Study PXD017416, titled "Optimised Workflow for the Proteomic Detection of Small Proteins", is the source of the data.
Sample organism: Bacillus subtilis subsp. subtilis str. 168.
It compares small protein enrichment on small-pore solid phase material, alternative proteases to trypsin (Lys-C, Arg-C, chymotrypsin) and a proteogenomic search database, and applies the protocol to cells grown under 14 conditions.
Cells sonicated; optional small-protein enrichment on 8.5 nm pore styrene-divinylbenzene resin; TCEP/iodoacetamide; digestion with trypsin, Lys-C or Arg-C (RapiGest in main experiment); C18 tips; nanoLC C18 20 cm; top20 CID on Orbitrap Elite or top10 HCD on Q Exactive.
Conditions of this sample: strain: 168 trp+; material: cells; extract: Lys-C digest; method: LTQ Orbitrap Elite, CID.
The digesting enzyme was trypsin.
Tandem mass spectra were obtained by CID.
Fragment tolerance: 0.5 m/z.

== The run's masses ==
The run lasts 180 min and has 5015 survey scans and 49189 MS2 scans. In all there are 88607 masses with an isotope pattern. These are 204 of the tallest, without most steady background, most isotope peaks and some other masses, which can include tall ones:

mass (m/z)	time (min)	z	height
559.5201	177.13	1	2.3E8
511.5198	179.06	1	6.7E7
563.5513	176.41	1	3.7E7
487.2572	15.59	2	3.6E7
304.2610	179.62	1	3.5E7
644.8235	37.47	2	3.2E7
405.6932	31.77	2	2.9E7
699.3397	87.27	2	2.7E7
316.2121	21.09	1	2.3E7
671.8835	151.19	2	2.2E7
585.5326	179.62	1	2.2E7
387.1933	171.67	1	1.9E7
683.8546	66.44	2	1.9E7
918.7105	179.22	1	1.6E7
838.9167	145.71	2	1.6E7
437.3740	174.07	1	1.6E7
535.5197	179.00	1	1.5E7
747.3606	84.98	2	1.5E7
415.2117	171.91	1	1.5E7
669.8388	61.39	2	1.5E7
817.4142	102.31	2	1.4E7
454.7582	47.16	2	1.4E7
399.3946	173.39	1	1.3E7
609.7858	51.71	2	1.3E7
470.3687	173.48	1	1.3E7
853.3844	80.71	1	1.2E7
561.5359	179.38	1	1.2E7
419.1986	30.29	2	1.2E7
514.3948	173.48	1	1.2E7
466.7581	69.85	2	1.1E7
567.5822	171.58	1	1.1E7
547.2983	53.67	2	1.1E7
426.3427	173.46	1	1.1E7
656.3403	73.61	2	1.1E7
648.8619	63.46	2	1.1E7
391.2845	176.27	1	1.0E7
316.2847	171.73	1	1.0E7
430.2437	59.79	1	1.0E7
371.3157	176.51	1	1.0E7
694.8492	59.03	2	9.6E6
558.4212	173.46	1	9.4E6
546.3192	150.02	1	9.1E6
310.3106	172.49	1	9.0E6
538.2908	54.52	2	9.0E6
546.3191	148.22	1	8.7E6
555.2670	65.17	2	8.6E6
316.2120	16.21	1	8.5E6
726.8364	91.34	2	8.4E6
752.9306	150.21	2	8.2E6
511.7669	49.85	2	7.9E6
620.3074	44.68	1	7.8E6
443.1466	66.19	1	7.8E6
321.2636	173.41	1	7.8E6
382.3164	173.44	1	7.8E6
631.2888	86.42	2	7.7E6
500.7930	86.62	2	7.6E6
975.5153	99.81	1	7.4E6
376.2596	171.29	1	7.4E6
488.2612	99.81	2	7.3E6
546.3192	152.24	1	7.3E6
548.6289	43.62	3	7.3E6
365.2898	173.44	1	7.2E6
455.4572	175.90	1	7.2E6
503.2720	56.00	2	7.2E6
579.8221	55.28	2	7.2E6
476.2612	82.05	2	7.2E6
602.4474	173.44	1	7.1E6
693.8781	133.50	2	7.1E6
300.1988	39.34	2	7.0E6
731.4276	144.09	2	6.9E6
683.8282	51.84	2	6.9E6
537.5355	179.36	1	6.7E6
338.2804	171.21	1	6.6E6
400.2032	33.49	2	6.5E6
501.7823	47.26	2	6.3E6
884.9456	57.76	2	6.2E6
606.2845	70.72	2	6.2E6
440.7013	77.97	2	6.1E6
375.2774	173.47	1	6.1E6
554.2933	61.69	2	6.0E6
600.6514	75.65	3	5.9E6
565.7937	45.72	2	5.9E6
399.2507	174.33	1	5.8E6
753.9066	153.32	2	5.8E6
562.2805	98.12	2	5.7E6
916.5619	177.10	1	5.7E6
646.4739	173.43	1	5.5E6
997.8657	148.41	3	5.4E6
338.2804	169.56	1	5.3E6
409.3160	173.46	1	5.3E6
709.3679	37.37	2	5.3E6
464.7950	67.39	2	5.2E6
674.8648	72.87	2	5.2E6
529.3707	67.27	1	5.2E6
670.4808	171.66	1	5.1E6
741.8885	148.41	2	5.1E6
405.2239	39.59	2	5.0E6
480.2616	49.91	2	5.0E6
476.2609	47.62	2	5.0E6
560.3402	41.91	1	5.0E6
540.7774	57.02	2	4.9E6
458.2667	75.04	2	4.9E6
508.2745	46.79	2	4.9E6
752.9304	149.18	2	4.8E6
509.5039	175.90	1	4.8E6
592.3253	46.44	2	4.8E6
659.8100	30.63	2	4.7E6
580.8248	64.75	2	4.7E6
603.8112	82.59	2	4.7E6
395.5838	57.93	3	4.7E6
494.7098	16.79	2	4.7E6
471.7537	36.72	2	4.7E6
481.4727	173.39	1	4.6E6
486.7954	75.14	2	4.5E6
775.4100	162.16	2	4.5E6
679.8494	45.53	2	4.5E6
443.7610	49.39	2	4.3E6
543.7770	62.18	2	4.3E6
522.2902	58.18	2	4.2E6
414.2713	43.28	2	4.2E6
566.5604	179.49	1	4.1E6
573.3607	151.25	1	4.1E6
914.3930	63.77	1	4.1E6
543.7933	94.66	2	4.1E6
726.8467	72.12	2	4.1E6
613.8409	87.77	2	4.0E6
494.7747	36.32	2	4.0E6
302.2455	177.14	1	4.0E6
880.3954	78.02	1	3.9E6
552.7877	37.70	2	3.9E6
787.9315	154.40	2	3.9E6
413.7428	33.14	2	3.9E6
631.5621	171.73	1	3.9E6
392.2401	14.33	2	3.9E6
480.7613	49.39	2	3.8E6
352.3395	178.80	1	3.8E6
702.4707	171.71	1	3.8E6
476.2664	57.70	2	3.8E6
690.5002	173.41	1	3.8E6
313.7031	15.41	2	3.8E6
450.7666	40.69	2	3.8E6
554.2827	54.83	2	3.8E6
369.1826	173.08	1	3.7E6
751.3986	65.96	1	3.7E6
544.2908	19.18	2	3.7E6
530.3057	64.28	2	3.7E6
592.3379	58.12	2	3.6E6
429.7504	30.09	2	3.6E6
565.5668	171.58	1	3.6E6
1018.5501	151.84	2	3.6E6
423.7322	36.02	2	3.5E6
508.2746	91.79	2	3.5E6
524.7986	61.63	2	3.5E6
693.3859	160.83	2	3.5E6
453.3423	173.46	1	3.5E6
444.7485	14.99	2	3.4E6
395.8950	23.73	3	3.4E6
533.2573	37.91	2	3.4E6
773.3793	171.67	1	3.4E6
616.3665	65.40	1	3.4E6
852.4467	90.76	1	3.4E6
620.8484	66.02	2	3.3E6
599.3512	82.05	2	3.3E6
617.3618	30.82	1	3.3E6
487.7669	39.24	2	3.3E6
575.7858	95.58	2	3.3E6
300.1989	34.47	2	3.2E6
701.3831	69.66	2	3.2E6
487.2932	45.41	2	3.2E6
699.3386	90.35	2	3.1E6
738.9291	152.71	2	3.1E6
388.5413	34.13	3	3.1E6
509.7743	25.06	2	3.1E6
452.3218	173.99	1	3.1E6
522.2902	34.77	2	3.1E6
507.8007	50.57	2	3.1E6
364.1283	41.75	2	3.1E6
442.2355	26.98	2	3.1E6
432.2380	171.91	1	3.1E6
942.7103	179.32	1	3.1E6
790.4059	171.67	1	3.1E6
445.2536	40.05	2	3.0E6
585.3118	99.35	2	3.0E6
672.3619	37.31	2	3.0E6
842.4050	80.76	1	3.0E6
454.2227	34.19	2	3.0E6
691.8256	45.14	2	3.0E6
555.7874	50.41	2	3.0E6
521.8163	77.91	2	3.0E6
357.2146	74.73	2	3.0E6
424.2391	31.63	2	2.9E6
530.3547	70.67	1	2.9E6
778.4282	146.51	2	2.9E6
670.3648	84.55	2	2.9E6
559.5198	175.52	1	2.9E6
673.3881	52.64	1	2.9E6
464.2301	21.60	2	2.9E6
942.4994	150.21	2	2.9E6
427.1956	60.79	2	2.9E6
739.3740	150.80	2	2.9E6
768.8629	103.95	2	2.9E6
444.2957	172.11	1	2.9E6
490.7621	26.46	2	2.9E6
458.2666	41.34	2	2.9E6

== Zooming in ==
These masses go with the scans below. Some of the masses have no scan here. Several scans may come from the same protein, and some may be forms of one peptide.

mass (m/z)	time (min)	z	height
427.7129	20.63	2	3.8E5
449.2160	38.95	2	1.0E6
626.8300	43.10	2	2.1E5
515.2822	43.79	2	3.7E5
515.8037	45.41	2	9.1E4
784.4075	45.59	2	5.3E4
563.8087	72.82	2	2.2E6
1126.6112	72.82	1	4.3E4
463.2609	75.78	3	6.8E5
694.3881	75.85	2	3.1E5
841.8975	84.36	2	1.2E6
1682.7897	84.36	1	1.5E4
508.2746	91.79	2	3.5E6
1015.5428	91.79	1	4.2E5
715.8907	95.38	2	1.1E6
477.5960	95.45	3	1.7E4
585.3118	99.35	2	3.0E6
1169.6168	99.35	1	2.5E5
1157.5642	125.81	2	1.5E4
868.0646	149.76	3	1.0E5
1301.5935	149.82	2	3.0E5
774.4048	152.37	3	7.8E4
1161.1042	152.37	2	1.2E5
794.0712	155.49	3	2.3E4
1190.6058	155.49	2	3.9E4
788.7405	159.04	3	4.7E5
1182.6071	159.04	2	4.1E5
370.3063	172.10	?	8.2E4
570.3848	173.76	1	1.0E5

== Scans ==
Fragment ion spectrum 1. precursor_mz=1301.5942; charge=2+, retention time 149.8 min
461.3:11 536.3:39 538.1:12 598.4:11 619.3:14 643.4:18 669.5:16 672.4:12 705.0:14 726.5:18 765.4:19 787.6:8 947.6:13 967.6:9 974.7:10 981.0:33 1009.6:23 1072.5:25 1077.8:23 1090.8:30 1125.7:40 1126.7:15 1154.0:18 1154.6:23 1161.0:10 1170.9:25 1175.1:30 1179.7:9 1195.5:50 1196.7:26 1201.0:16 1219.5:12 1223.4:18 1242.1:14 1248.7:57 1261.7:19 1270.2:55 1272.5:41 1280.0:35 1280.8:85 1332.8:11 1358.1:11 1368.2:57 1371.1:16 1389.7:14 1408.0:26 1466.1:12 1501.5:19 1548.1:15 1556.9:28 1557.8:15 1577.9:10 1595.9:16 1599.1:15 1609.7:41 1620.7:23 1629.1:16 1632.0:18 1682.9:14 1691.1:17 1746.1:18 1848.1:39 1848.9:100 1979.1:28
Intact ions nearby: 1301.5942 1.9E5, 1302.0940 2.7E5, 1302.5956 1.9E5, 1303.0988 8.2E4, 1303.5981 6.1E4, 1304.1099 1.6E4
Peak labels:
mz,ion
461.3,b4
598.4,y11 2+
643.4,y6-NH3
1009.6,y9
1195.5,y11 or b10
1389.7,b12-H2O or y13-H2O
1408.0,y13 or b12
1848.1,y17
1979.1,y18
Candidates:
  (+43.01)-GVNFYMPEDVLVADDFSNDANVK, 30%
  none of these, 70%

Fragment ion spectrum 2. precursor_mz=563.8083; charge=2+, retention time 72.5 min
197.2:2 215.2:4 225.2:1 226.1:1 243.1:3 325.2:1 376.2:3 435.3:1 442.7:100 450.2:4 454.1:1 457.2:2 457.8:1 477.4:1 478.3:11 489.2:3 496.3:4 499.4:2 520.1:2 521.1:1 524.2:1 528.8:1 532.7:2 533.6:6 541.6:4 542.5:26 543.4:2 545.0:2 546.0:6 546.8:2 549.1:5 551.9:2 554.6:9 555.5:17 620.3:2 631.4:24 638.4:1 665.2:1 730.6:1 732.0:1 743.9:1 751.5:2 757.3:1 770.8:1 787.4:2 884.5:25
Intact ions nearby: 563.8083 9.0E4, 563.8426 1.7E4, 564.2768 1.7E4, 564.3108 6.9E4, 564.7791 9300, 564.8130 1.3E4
Peak labels:
mz,ion
215.2,a2
243.1,b2
376.2,y3
442.7,y9 2+
478.3,b5-H2O
489.2,y4
496.3,b5
554.6,parent-H2O 2+
555.5,parent-NH3 2+
631.4,y6
787.4,y8
884.5,y9
Candidates:
  ELPGVAALNDK, 99%

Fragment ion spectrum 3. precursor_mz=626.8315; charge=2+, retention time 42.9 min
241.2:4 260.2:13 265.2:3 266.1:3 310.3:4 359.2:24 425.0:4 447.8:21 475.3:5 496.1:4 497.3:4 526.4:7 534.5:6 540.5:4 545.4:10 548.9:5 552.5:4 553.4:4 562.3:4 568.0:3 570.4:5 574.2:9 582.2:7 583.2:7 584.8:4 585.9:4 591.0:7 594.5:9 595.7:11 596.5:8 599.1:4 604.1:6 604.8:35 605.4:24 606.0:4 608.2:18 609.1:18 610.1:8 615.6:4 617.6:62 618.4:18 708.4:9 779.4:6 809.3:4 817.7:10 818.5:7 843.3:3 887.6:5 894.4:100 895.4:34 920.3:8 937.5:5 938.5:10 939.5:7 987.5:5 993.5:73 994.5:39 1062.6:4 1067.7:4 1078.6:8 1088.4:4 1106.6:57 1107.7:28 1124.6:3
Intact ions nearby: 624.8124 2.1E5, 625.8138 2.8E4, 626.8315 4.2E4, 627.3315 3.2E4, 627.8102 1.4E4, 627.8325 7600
Peak labels:
mz,ion
260.2,y2
359.2,y3
447.8,b7 2+
545.4,y5 or b4
617.6,parent-H2O 2+
708.4,y6 or b5
779.4,b6
894.4,b7
895.4,b7 isotope
938.5,y8
939.5,y8 isotope
993.5,b8
994.5,b8 isotope
1078.6,a9
1106.6,b9
1107.7,b9 isotope
Candidates:
  (+57.02)-TRETYADVIK, 55%
  none of these, 45%

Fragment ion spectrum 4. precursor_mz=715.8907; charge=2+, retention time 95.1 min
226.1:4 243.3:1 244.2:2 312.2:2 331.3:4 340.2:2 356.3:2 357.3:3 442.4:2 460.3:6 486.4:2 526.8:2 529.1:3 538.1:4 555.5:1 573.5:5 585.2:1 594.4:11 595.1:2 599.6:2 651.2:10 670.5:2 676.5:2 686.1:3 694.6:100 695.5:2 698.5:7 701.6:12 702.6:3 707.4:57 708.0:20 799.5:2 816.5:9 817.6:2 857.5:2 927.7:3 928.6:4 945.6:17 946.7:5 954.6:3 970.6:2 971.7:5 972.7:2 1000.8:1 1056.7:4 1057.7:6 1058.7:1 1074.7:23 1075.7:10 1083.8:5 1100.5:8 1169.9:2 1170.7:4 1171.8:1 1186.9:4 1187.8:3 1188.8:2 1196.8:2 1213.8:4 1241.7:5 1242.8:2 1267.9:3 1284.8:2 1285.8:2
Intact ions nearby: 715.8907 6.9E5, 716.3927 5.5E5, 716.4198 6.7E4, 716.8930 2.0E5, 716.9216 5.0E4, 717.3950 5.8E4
Peak labels:
mz,ion
226.1,b2-H2O
244.2,b2
331.3,y3
357.3,b3
460.3,y4
486.4,b4
538.1,y9 2+
573.5,y5
594.4,y10 2+
651.2,y11 2+
701.6,y6
702.6,y6 isotope
816.5,y7
817.6,y7 isotope
927.7,y8-H2O
928.6,y8-NH3
945.6,y8
946.7,y8 isotope
954.6,b8-NH3
971.7,b8
972.7,b8 isotope
1056.7,y9-H2O
1074.7,y9
1075.7,y9 isotope
1100.5,b9
1170.7,y10-NH3
1171.8,y10-NH3 isotope
1196.8,b10-NH3
1213.8,b10
1284.8,b11
Candidates:
  (+43.01)-SLLEEDKIELAK, 85%
  none of these, 15%

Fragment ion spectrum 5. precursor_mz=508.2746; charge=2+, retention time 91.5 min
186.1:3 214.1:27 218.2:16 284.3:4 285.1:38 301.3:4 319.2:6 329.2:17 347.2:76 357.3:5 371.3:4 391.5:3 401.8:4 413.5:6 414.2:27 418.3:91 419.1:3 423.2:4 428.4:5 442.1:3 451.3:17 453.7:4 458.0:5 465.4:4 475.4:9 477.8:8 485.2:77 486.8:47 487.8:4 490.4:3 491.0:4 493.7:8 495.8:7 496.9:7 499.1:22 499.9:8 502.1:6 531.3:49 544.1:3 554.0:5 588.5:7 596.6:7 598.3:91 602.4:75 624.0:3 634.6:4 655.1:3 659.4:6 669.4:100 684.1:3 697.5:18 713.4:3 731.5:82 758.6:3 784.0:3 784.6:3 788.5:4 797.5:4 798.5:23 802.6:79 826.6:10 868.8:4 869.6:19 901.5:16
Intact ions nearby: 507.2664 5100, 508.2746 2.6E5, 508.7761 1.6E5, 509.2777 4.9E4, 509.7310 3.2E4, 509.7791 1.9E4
Peak labels:
mz,ion
186.1,a2
214.1,b2
218.2,y2
285.1,b3
329.2,y3-H2O
347.2,y3
401.8,y8 2+
414.2,b4
418.3,y4
419.1,y4 isotope
451.3,y9 2+
485.2,b5
499.1,parent-H2O 2+
531.3,y5
598.3,b6
602.4,y6
669.4,b7
713.4,y7-H2O
731.5,y7
798.5,b8
802.6,y8
869.6,b9
901.5,y9
Candidates:
  (+43.01)-AVAEALAEAK, 90%

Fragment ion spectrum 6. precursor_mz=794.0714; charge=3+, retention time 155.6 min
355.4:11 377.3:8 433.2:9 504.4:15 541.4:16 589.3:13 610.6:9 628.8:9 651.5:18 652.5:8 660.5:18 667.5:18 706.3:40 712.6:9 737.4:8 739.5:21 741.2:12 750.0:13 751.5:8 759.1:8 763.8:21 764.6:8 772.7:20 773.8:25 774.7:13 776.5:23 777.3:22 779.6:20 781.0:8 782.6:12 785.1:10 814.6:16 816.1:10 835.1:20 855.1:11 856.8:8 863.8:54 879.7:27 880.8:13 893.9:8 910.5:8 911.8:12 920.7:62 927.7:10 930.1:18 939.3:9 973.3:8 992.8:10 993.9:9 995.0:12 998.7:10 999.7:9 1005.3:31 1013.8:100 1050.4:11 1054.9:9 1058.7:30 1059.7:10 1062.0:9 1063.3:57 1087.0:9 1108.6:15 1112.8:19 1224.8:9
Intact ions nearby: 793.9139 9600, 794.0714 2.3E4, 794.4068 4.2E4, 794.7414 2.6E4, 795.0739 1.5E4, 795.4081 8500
Peak labels:
mz,ion
355.4,b3
433.2,y4
504.4,y5
541.4,b4
651.5,y6
652.5,y6 isotope
712.6,b6
751.5,b13 2+
835.1,y15 2+
856.8,b15-H2O 2+
863.8,y16 2+
879.7,y8
880.8,y8 isotope
920.7,y17 2+
939.3,b16 2+
992.8,y9
1013.8,y18 2+ or b9
1063.3,y19 2+
1112.8,y20 2+ or b10
Candidates:
  (+43.01)-LVVWNGPM(+15.99)GVFEIDLFAQGTK, 85%
  none of these, 15%

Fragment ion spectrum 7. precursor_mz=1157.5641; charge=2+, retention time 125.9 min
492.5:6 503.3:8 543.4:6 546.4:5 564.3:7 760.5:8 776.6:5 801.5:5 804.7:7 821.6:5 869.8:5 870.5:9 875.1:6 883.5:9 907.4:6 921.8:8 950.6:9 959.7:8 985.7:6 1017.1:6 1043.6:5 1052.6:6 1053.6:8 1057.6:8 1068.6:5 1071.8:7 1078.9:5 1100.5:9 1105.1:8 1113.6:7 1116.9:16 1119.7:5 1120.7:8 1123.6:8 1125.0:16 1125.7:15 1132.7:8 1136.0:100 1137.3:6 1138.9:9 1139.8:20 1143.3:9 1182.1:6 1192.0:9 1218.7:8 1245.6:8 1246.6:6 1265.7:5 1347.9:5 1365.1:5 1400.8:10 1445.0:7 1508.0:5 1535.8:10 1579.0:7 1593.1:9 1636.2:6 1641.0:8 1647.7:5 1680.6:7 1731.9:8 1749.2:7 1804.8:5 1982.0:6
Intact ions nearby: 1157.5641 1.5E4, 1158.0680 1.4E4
Peak labels:
mz,ion
503.3,y5
821.6,y7
875.1,y18 2+
950.6,y8
1052.6,b11
1100.5,y22 2+
1120.7,y10
1123.6,b12
1192.0,y11
1245.6,y12-NH3
1246.6,y12-NH3 isotope
1265.7,b14
1579.0,y16
1647.7,b17-NH3
1731.9,y18-NH3
1982.0,b20
Candidates:
  DTYSVIGGGDSAAAVEK(+43.01)FGLADK, 80%
  none of these, 20%

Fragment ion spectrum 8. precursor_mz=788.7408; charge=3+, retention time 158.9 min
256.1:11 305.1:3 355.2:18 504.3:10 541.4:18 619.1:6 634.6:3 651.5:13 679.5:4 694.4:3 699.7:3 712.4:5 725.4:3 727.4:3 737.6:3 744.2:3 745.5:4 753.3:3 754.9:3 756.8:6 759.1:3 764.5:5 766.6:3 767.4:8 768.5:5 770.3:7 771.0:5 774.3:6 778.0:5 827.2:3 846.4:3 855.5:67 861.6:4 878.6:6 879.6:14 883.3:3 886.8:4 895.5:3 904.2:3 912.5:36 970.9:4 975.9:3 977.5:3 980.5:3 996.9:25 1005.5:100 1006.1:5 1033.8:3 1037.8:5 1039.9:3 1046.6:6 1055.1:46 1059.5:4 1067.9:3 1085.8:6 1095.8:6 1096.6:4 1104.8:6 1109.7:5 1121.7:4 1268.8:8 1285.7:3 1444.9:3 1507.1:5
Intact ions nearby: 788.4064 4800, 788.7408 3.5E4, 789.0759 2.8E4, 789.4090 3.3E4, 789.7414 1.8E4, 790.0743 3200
Compared with scan 6, this peptide measures about 15.99 Da lighter. The peaks in common include that scan's b3, b4, b6, y5, y6 and y8. Moved by the same mass, divided by the ion's charge: scan 6's y15 2+ to 827.2, y16 2+ to 855.5, y17 2+ to 912.5, y19 2+ to 1055.1.
Peak labels:
mz,ion
256.1,b2
355.2,b3
504.3,y5
541.4,b4
651.5,y6
694.4,b6-H2O
712.4,b6
764.5,y7
827.2,y15 2+
855.5,y16 2+
879.6,y8
912.5,y17 2+
980.5,b9-NH3
996.9,y18-NH3 2+ or y18-H2O 2+
1005.5,y18 2+
1055.1,y19 2+
1104.8,y20 2+
1109.7,b20 2+
1121.7,y10
1268.8,y11
Candidates:
  (+43.01)-LVVWNGPMGVFEIDLFAQGTK, 85%
  none of these, 15%

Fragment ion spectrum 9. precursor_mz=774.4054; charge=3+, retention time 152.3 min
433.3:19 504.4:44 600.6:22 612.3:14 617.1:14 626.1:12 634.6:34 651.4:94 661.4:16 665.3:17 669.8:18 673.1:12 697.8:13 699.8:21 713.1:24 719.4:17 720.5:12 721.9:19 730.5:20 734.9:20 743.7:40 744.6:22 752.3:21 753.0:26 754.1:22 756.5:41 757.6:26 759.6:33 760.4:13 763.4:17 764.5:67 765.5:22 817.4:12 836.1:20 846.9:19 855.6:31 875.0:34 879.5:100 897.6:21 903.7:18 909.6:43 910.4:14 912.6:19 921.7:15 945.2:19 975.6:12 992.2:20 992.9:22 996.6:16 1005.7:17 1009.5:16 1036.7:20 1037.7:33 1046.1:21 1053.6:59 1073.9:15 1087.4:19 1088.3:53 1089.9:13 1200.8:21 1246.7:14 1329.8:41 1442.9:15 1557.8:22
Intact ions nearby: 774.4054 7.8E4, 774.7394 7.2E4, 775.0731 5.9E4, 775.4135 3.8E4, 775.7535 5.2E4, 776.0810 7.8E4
Against scan 8, the neutral mass is about 43.01 Da lighter. Shared peaks include that scan's y5, y6, y7, y8, y16 2+, y17 2+ and y18 2+. Shifted by that mass, divided by the ion's charge: scan 8's b20 2+ to 1088.3.
Peak labels:
mz,ion
433.3,y4
504.4,y5
612.3,b5
626.1,y11-H2O 2+
651.4,y6
665.3,b12 2+
713.1,y13 2+ or b13-H2O 2+
721.9,b13 2+
764.5,y7
765.5,y7 isotope
836.1,b15 2+
855.6,y16 2+
879.5,y8
897.6,b8
903.7,y17-H2O 2+
909.6,b16 2+
912.6,y17 2+
945.2,b17 2+
975.6,y9-NH3
996.6,y18-H2O 2+
1005.7,y18 2+
1037.7,b19 2+
1046.1,y19-H2O 2+
1053.6,b10
1088.3,b20 2+
1200.8,b11
1329.8,b12
1442.9,b13
1557.8,b14
Candidates:
  LVVWNGPMGVFEIDLFAQGTK, 99%

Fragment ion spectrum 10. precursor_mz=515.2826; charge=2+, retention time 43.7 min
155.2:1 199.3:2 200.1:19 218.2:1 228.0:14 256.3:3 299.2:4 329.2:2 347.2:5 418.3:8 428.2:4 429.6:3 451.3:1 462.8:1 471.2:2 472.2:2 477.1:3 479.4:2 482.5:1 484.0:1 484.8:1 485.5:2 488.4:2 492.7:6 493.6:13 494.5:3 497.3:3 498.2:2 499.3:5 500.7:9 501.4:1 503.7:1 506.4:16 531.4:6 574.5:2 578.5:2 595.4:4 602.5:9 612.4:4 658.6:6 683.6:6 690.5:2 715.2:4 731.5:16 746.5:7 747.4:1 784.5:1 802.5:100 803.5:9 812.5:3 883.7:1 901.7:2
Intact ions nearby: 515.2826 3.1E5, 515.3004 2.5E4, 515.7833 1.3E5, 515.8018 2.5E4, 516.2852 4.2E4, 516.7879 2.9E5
Relative to scan 5, this peptide measures about 14.02 Da heavier. Shared peaks include scan 5's y2, y3, y4, y5, y6, y7, y8 and y9. Moved by the same mass: that scan's b2 to 228.0, b3 to 299.2, b4 to 428.2, b5 to 499.3, b6 to 612.4.
Peak labels:
mz,ion
200.1,a2 or y2-H2O
218.2,y2
228.0,b2
299.2,b3
347.2,y3
418.3,y4
428.2,b4
499.3,b5
506.4,parent-H2O 2+
531.4,y5
602.5,y6
612.4,b6
731.5,y7
802.5,y8
803.5,y8 isotope
812.5,b8
901.7,y9
Candidates:
  (+57.02)-AVAEALAEAK, 80%
  none of these, 20%

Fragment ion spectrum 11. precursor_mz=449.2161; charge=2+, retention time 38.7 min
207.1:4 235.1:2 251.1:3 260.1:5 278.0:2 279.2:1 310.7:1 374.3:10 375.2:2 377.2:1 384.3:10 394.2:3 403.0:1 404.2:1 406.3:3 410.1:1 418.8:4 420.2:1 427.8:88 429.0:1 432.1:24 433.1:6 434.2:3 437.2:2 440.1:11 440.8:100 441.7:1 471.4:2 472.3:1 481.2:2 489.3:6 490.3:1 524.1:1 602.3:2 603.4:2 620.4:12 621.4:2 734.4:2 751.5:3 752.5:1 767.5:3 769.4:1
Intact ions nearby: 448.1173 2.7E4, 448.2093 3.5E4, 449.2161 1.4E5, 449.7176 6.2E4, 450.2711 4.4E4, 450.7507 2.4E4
Peak labels:
mz,ion
260.1,b2-H2O
278.0,b2
374.3,y3
375.2,y3 isotope
384.3,y6 2+
440.1,parent-H2O 2+
489.3,y4
490.3,y4 isotope
620.4,y5
621.4,y5 isotope
751.5,b6
752.5,b6 isotope
767.5,y6
Candidates:
  (+43.01)-SFMDRAK, 85%
  none of these, 15%

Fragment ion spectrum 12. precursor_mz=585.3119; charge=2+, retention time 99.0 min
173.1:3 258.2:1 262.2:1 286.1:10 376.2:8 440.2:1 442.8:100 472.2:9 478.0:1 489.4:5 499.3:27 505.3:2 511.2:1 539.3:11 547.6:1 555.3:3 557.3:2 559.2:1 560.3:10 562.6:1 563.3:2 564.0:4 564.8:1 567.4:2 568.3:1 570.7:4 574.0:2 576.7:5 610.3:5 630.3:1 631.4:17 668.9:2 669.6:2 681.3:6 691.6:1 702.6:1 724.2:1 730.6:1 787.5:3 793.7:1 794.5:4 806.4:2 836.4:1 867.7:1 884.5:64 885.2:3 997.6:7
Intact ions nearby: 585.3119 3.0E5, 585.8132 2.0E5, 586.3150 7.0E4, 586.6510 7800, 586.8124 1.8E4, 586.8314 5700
Relative to scan 2, the neutral mass is about 43.01 Da heavier. The peaks in common include that scan's y3, y4, y6, y8, y9 and y9 2+. Shifted by that mass: scan 2's b2 to 286.1, b5 to 539.3.
Peak labels:
mz,ion
173.1,b1
286.1,b2
376.2,y3
442.8,y9 2+
472.2,y4-NH3
489.4,y4
499.3,y10 2+
539.3,b5
560.3,y5
610.3,b6
631.4,y6
681.3,b7
787.5,y8
794.5,b8
884.5,y9
997.6,y10
Candidates:
  (+43.01)-ELPGVAALNDK, 90%

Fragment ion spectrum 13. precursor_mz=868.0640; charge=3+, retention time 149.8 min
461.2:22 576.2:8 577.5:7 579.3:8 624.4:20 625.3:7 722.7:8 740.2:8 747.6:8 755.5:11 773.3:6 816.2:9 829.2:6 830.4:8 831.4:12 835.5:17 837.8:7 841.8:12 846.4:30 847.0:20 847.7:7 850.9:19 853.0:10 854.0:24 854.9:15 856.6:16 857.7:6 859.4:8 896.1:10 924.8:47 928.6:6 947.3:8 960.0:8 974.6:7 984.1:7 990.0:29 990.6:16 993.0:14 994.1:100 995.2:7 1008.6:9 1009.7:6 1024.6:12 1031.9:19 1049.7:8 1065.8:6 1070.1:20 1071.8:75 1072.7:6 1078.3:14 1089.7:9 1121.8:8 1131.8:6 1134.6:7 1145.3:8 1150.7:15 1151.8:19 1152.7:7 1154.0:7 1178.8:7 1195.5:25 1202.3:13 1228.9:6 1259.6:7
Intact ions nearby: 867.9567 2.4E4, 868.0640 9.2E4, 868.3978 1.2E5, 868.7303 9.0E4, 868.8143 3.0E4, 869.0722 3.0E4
Peak labels:
mz,ion
461.2,b4
624.4,b5
625.3,b5 isotope
740.2,b13 2+
755.5,b6
924.8,y17 2+
928.6,b16 2+
990.0,y18 2+
1071.8,y19 2+
1145.3,y20 2+
1195.5,b10 or y11
1202.3,y21 2+
Candidates:
  (+43.01)-GVNFYMPEDVLVADDFSNDANVK, 35%
  none of these, 65%

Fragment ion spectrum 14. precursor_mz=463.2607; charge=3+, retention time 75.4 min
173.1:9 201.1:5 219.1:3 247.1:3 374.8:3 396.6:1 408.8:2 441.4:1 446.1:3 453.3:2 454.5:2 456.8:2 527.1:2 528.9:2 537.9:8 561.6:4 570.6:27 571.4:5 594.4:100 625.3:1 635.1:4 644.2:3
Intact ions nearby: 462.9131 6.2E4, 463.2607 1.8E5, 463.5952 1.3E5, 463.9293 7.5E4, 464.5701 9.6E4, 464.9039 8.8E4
Peak labels:
mz,ion
173.1,a2
537.9,y9 2+
594.4,y10 2+
Candidates:
  SLLEEDKIELAK, 90%

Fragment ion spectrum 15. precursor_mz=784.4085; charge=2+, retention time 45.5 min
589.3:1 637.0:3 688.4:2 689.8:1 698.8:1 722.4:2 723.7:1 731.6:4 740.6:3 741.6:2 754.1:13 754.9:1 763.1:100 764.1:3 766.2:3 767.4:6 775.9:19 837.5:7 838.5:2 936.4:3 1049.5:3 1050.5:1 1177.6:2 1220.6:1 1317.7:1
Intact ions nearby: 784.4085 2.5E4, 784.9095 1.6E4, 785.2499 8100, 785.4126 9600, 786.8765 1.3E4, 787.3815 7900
Peak labels: -
Candidates: unassigned

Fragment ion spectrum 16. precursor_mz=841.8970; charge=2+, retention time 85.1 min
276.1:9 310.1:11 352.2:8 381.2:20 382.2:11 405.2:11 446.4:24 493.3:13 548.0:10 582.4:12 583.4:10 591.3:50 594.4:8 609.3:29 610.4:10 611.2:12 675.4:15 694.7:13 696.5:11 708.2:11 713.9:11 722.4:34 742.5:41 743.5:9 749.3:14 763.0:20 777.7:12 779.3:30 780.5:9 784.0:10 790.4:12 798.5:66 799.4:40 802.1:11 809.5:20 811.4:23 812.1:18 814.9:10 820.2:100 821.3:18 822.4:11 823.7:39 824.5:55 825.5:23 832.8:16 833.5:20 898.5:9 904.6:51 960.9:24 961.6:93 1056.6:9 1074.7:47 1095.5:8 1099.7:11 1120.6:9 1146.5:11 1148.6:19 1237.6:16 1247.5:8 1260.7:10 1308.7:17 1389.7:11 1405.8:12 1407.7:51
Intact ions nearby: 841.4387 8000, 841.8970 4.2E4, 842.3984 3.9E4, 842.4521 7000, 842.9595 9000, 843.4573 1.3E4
Peak labels:
mz,ion
276.1,y2
405.2,b3-H2O
446.4,y4
591.3,b5-H2O
609.3,b5
610.4,b5 isotope
675.4,y7
722.4,b6
763.0,y16 2+
779.3,b7
780.5,b7 isotope
790.4,y8
904.6,y10
961.6,y11
1056.6,y12-H2O
1074.7,y12
1095.5,b11
1148.6,b12-H2O
1237.6,b13
1260.7,y14
1308.7,b14
1389.7,b15-H2O
1405.8,y15-H2O
1407.7,b15
Candidates:
  (+43.01)-DTYSVIGGGDSAAAVEK, 85%
  none of these, 15%

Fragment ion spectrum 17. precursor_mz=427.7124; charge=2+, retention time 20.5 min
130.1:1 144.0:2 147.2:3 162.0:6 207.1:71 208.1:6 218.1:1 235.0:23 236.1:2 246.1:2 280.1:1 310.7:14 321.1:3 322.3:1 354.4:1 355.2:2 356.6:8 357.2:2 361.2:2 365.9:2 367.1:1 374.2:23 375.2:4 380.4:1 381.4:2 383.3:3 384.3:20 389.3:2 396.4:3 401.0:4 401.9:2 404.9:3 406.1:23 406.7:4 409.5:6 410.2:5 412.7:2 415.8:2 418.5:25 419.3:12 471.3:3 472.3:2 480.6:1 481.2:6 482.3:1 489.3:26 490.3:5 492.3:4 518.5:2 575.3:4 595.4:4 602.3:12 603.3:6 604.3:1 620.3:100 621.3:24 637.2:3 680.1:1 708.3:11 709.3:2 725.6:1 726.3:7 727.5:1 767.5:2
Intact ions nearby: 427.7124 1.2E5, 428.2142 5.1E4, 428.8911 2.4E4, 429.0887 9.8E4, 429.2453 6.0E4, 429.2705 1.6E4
Compared with scan 11, the neutral mass is about 43.01 Da lighter. Shared peaks include that scan's y3, y4, y5 and y6 2+. Moved by the same mass: that scan's b2 to 235.0, b6 to 708.3.
Peak labels:
mz,ion
147.2,y1
207.1,a2
235.0,b2
310.7,y5 2+
374.2,y3
375.2,y3 isotope
384.3,y6 2+
418.5,parent-H2O 2+
471.3,y4-H2O
481.2,b4
482.3,b4 isotope
489.3,y4
490.3,y4 isotope
602.3,y5-H2O
620.3,y5
621.3,y5 isotope
637.2,b5
708.3,b6
709.3,b6 isotope
Candidates:
  SFMDRAK, 99%

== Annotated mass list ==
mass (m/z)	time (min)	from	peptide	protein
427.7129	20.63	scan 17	SFMDRAK	pgk
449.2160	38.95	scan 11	(+43.01)-SFMDRAK	pgk
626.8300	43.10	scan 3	(+57.02)-TRETYADVIK (uncertain)	pgk, if the peptide is right
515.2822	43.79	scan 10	(+57.02)-AVAEALAEAK (uncertain)	pgk, if the peptide is right
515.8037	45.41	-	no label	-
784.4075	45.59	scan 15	no label	-
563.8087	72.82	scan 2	ELPGVAALNDK	pgk
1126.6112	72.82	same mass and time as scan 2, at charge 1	ELPGVAALNDK	pgk
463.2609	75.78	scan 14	SLLEEDKIELAK	pgk
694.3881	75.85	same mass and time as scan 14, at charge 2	SLLEEDKIELAK	pgk
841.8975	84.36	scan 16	(+43.01)-DTYSVIGGGDSAAAVEK	pgk
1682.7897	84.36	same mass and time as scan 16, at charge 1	(+43.01)-DTYSVIGGGDSAAAVEK	pgk
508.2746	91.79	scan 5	(+43.01)-AVAEALAEAK	pgk
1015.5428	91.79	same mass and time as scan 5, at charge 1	(+43.01)-AVAEALAEAK	pgk
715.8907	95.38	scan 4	(+43.01)-SLLEEDKIELAK	pgk
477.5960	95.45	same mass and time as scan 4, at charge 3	(+43.01)-SLLEEDKIELAK	pgk
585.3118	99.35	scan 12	(+43.01)-ELPGVAALNDK	pgk
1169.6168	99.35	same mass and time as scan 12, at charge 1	(+43.01)-ELPGVAALNDK	pgk
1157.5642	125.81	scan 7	DTYSVIGGGDSAAAVEK(+43.01)FGLADK (uncertain)	pgk, if the peptide is right
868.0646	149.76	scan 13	(+43.01)-GVNFYMPEDVLVADDFSNDANVK (only a guess)	pgk, if the peptide is right
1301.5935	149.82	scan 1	(+43.01)-GVNFYMPEDVLVADDFSNDANVK (only a guess)	pgk, if the peptide is right
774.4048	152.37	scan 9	LVVWNGPMGVFEIDLFAQGTK	pgk
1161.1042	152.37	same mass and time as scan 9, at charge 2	LVVWNGPMGVFEIDLFAQGTK	pgk
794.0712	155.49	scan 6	(+43.01)-LVVWNGPM(+15.99)GVFEIDLFAQGTK	pgk
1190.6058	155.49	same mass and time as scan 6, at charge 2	(+43.01)-LVVWNGPM(+15.99)GVFEIDLFAQGTK	pgk
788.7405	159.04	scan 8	(+43.01)-LVVWNGPMGVFEIDLFAQGTK	pgk
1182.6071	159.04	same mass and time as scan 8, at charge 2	(+43.01)-LVVWNGPMGVFEIDLFAQGTK	pgk
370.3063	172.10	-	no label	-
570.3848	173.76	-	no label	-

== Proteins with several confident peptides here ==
- Scans 2, 4, 5, 6, 8, 9, 11, 12, 14, 16 and 17: 6 peptides of Phosphoglycerate kinase (pgk, P40924). These scans cover residues 236-254, 312-359 and 384-394 of its 394 residues. Scans 1, 3, 7, 10 and 13 may belong here too.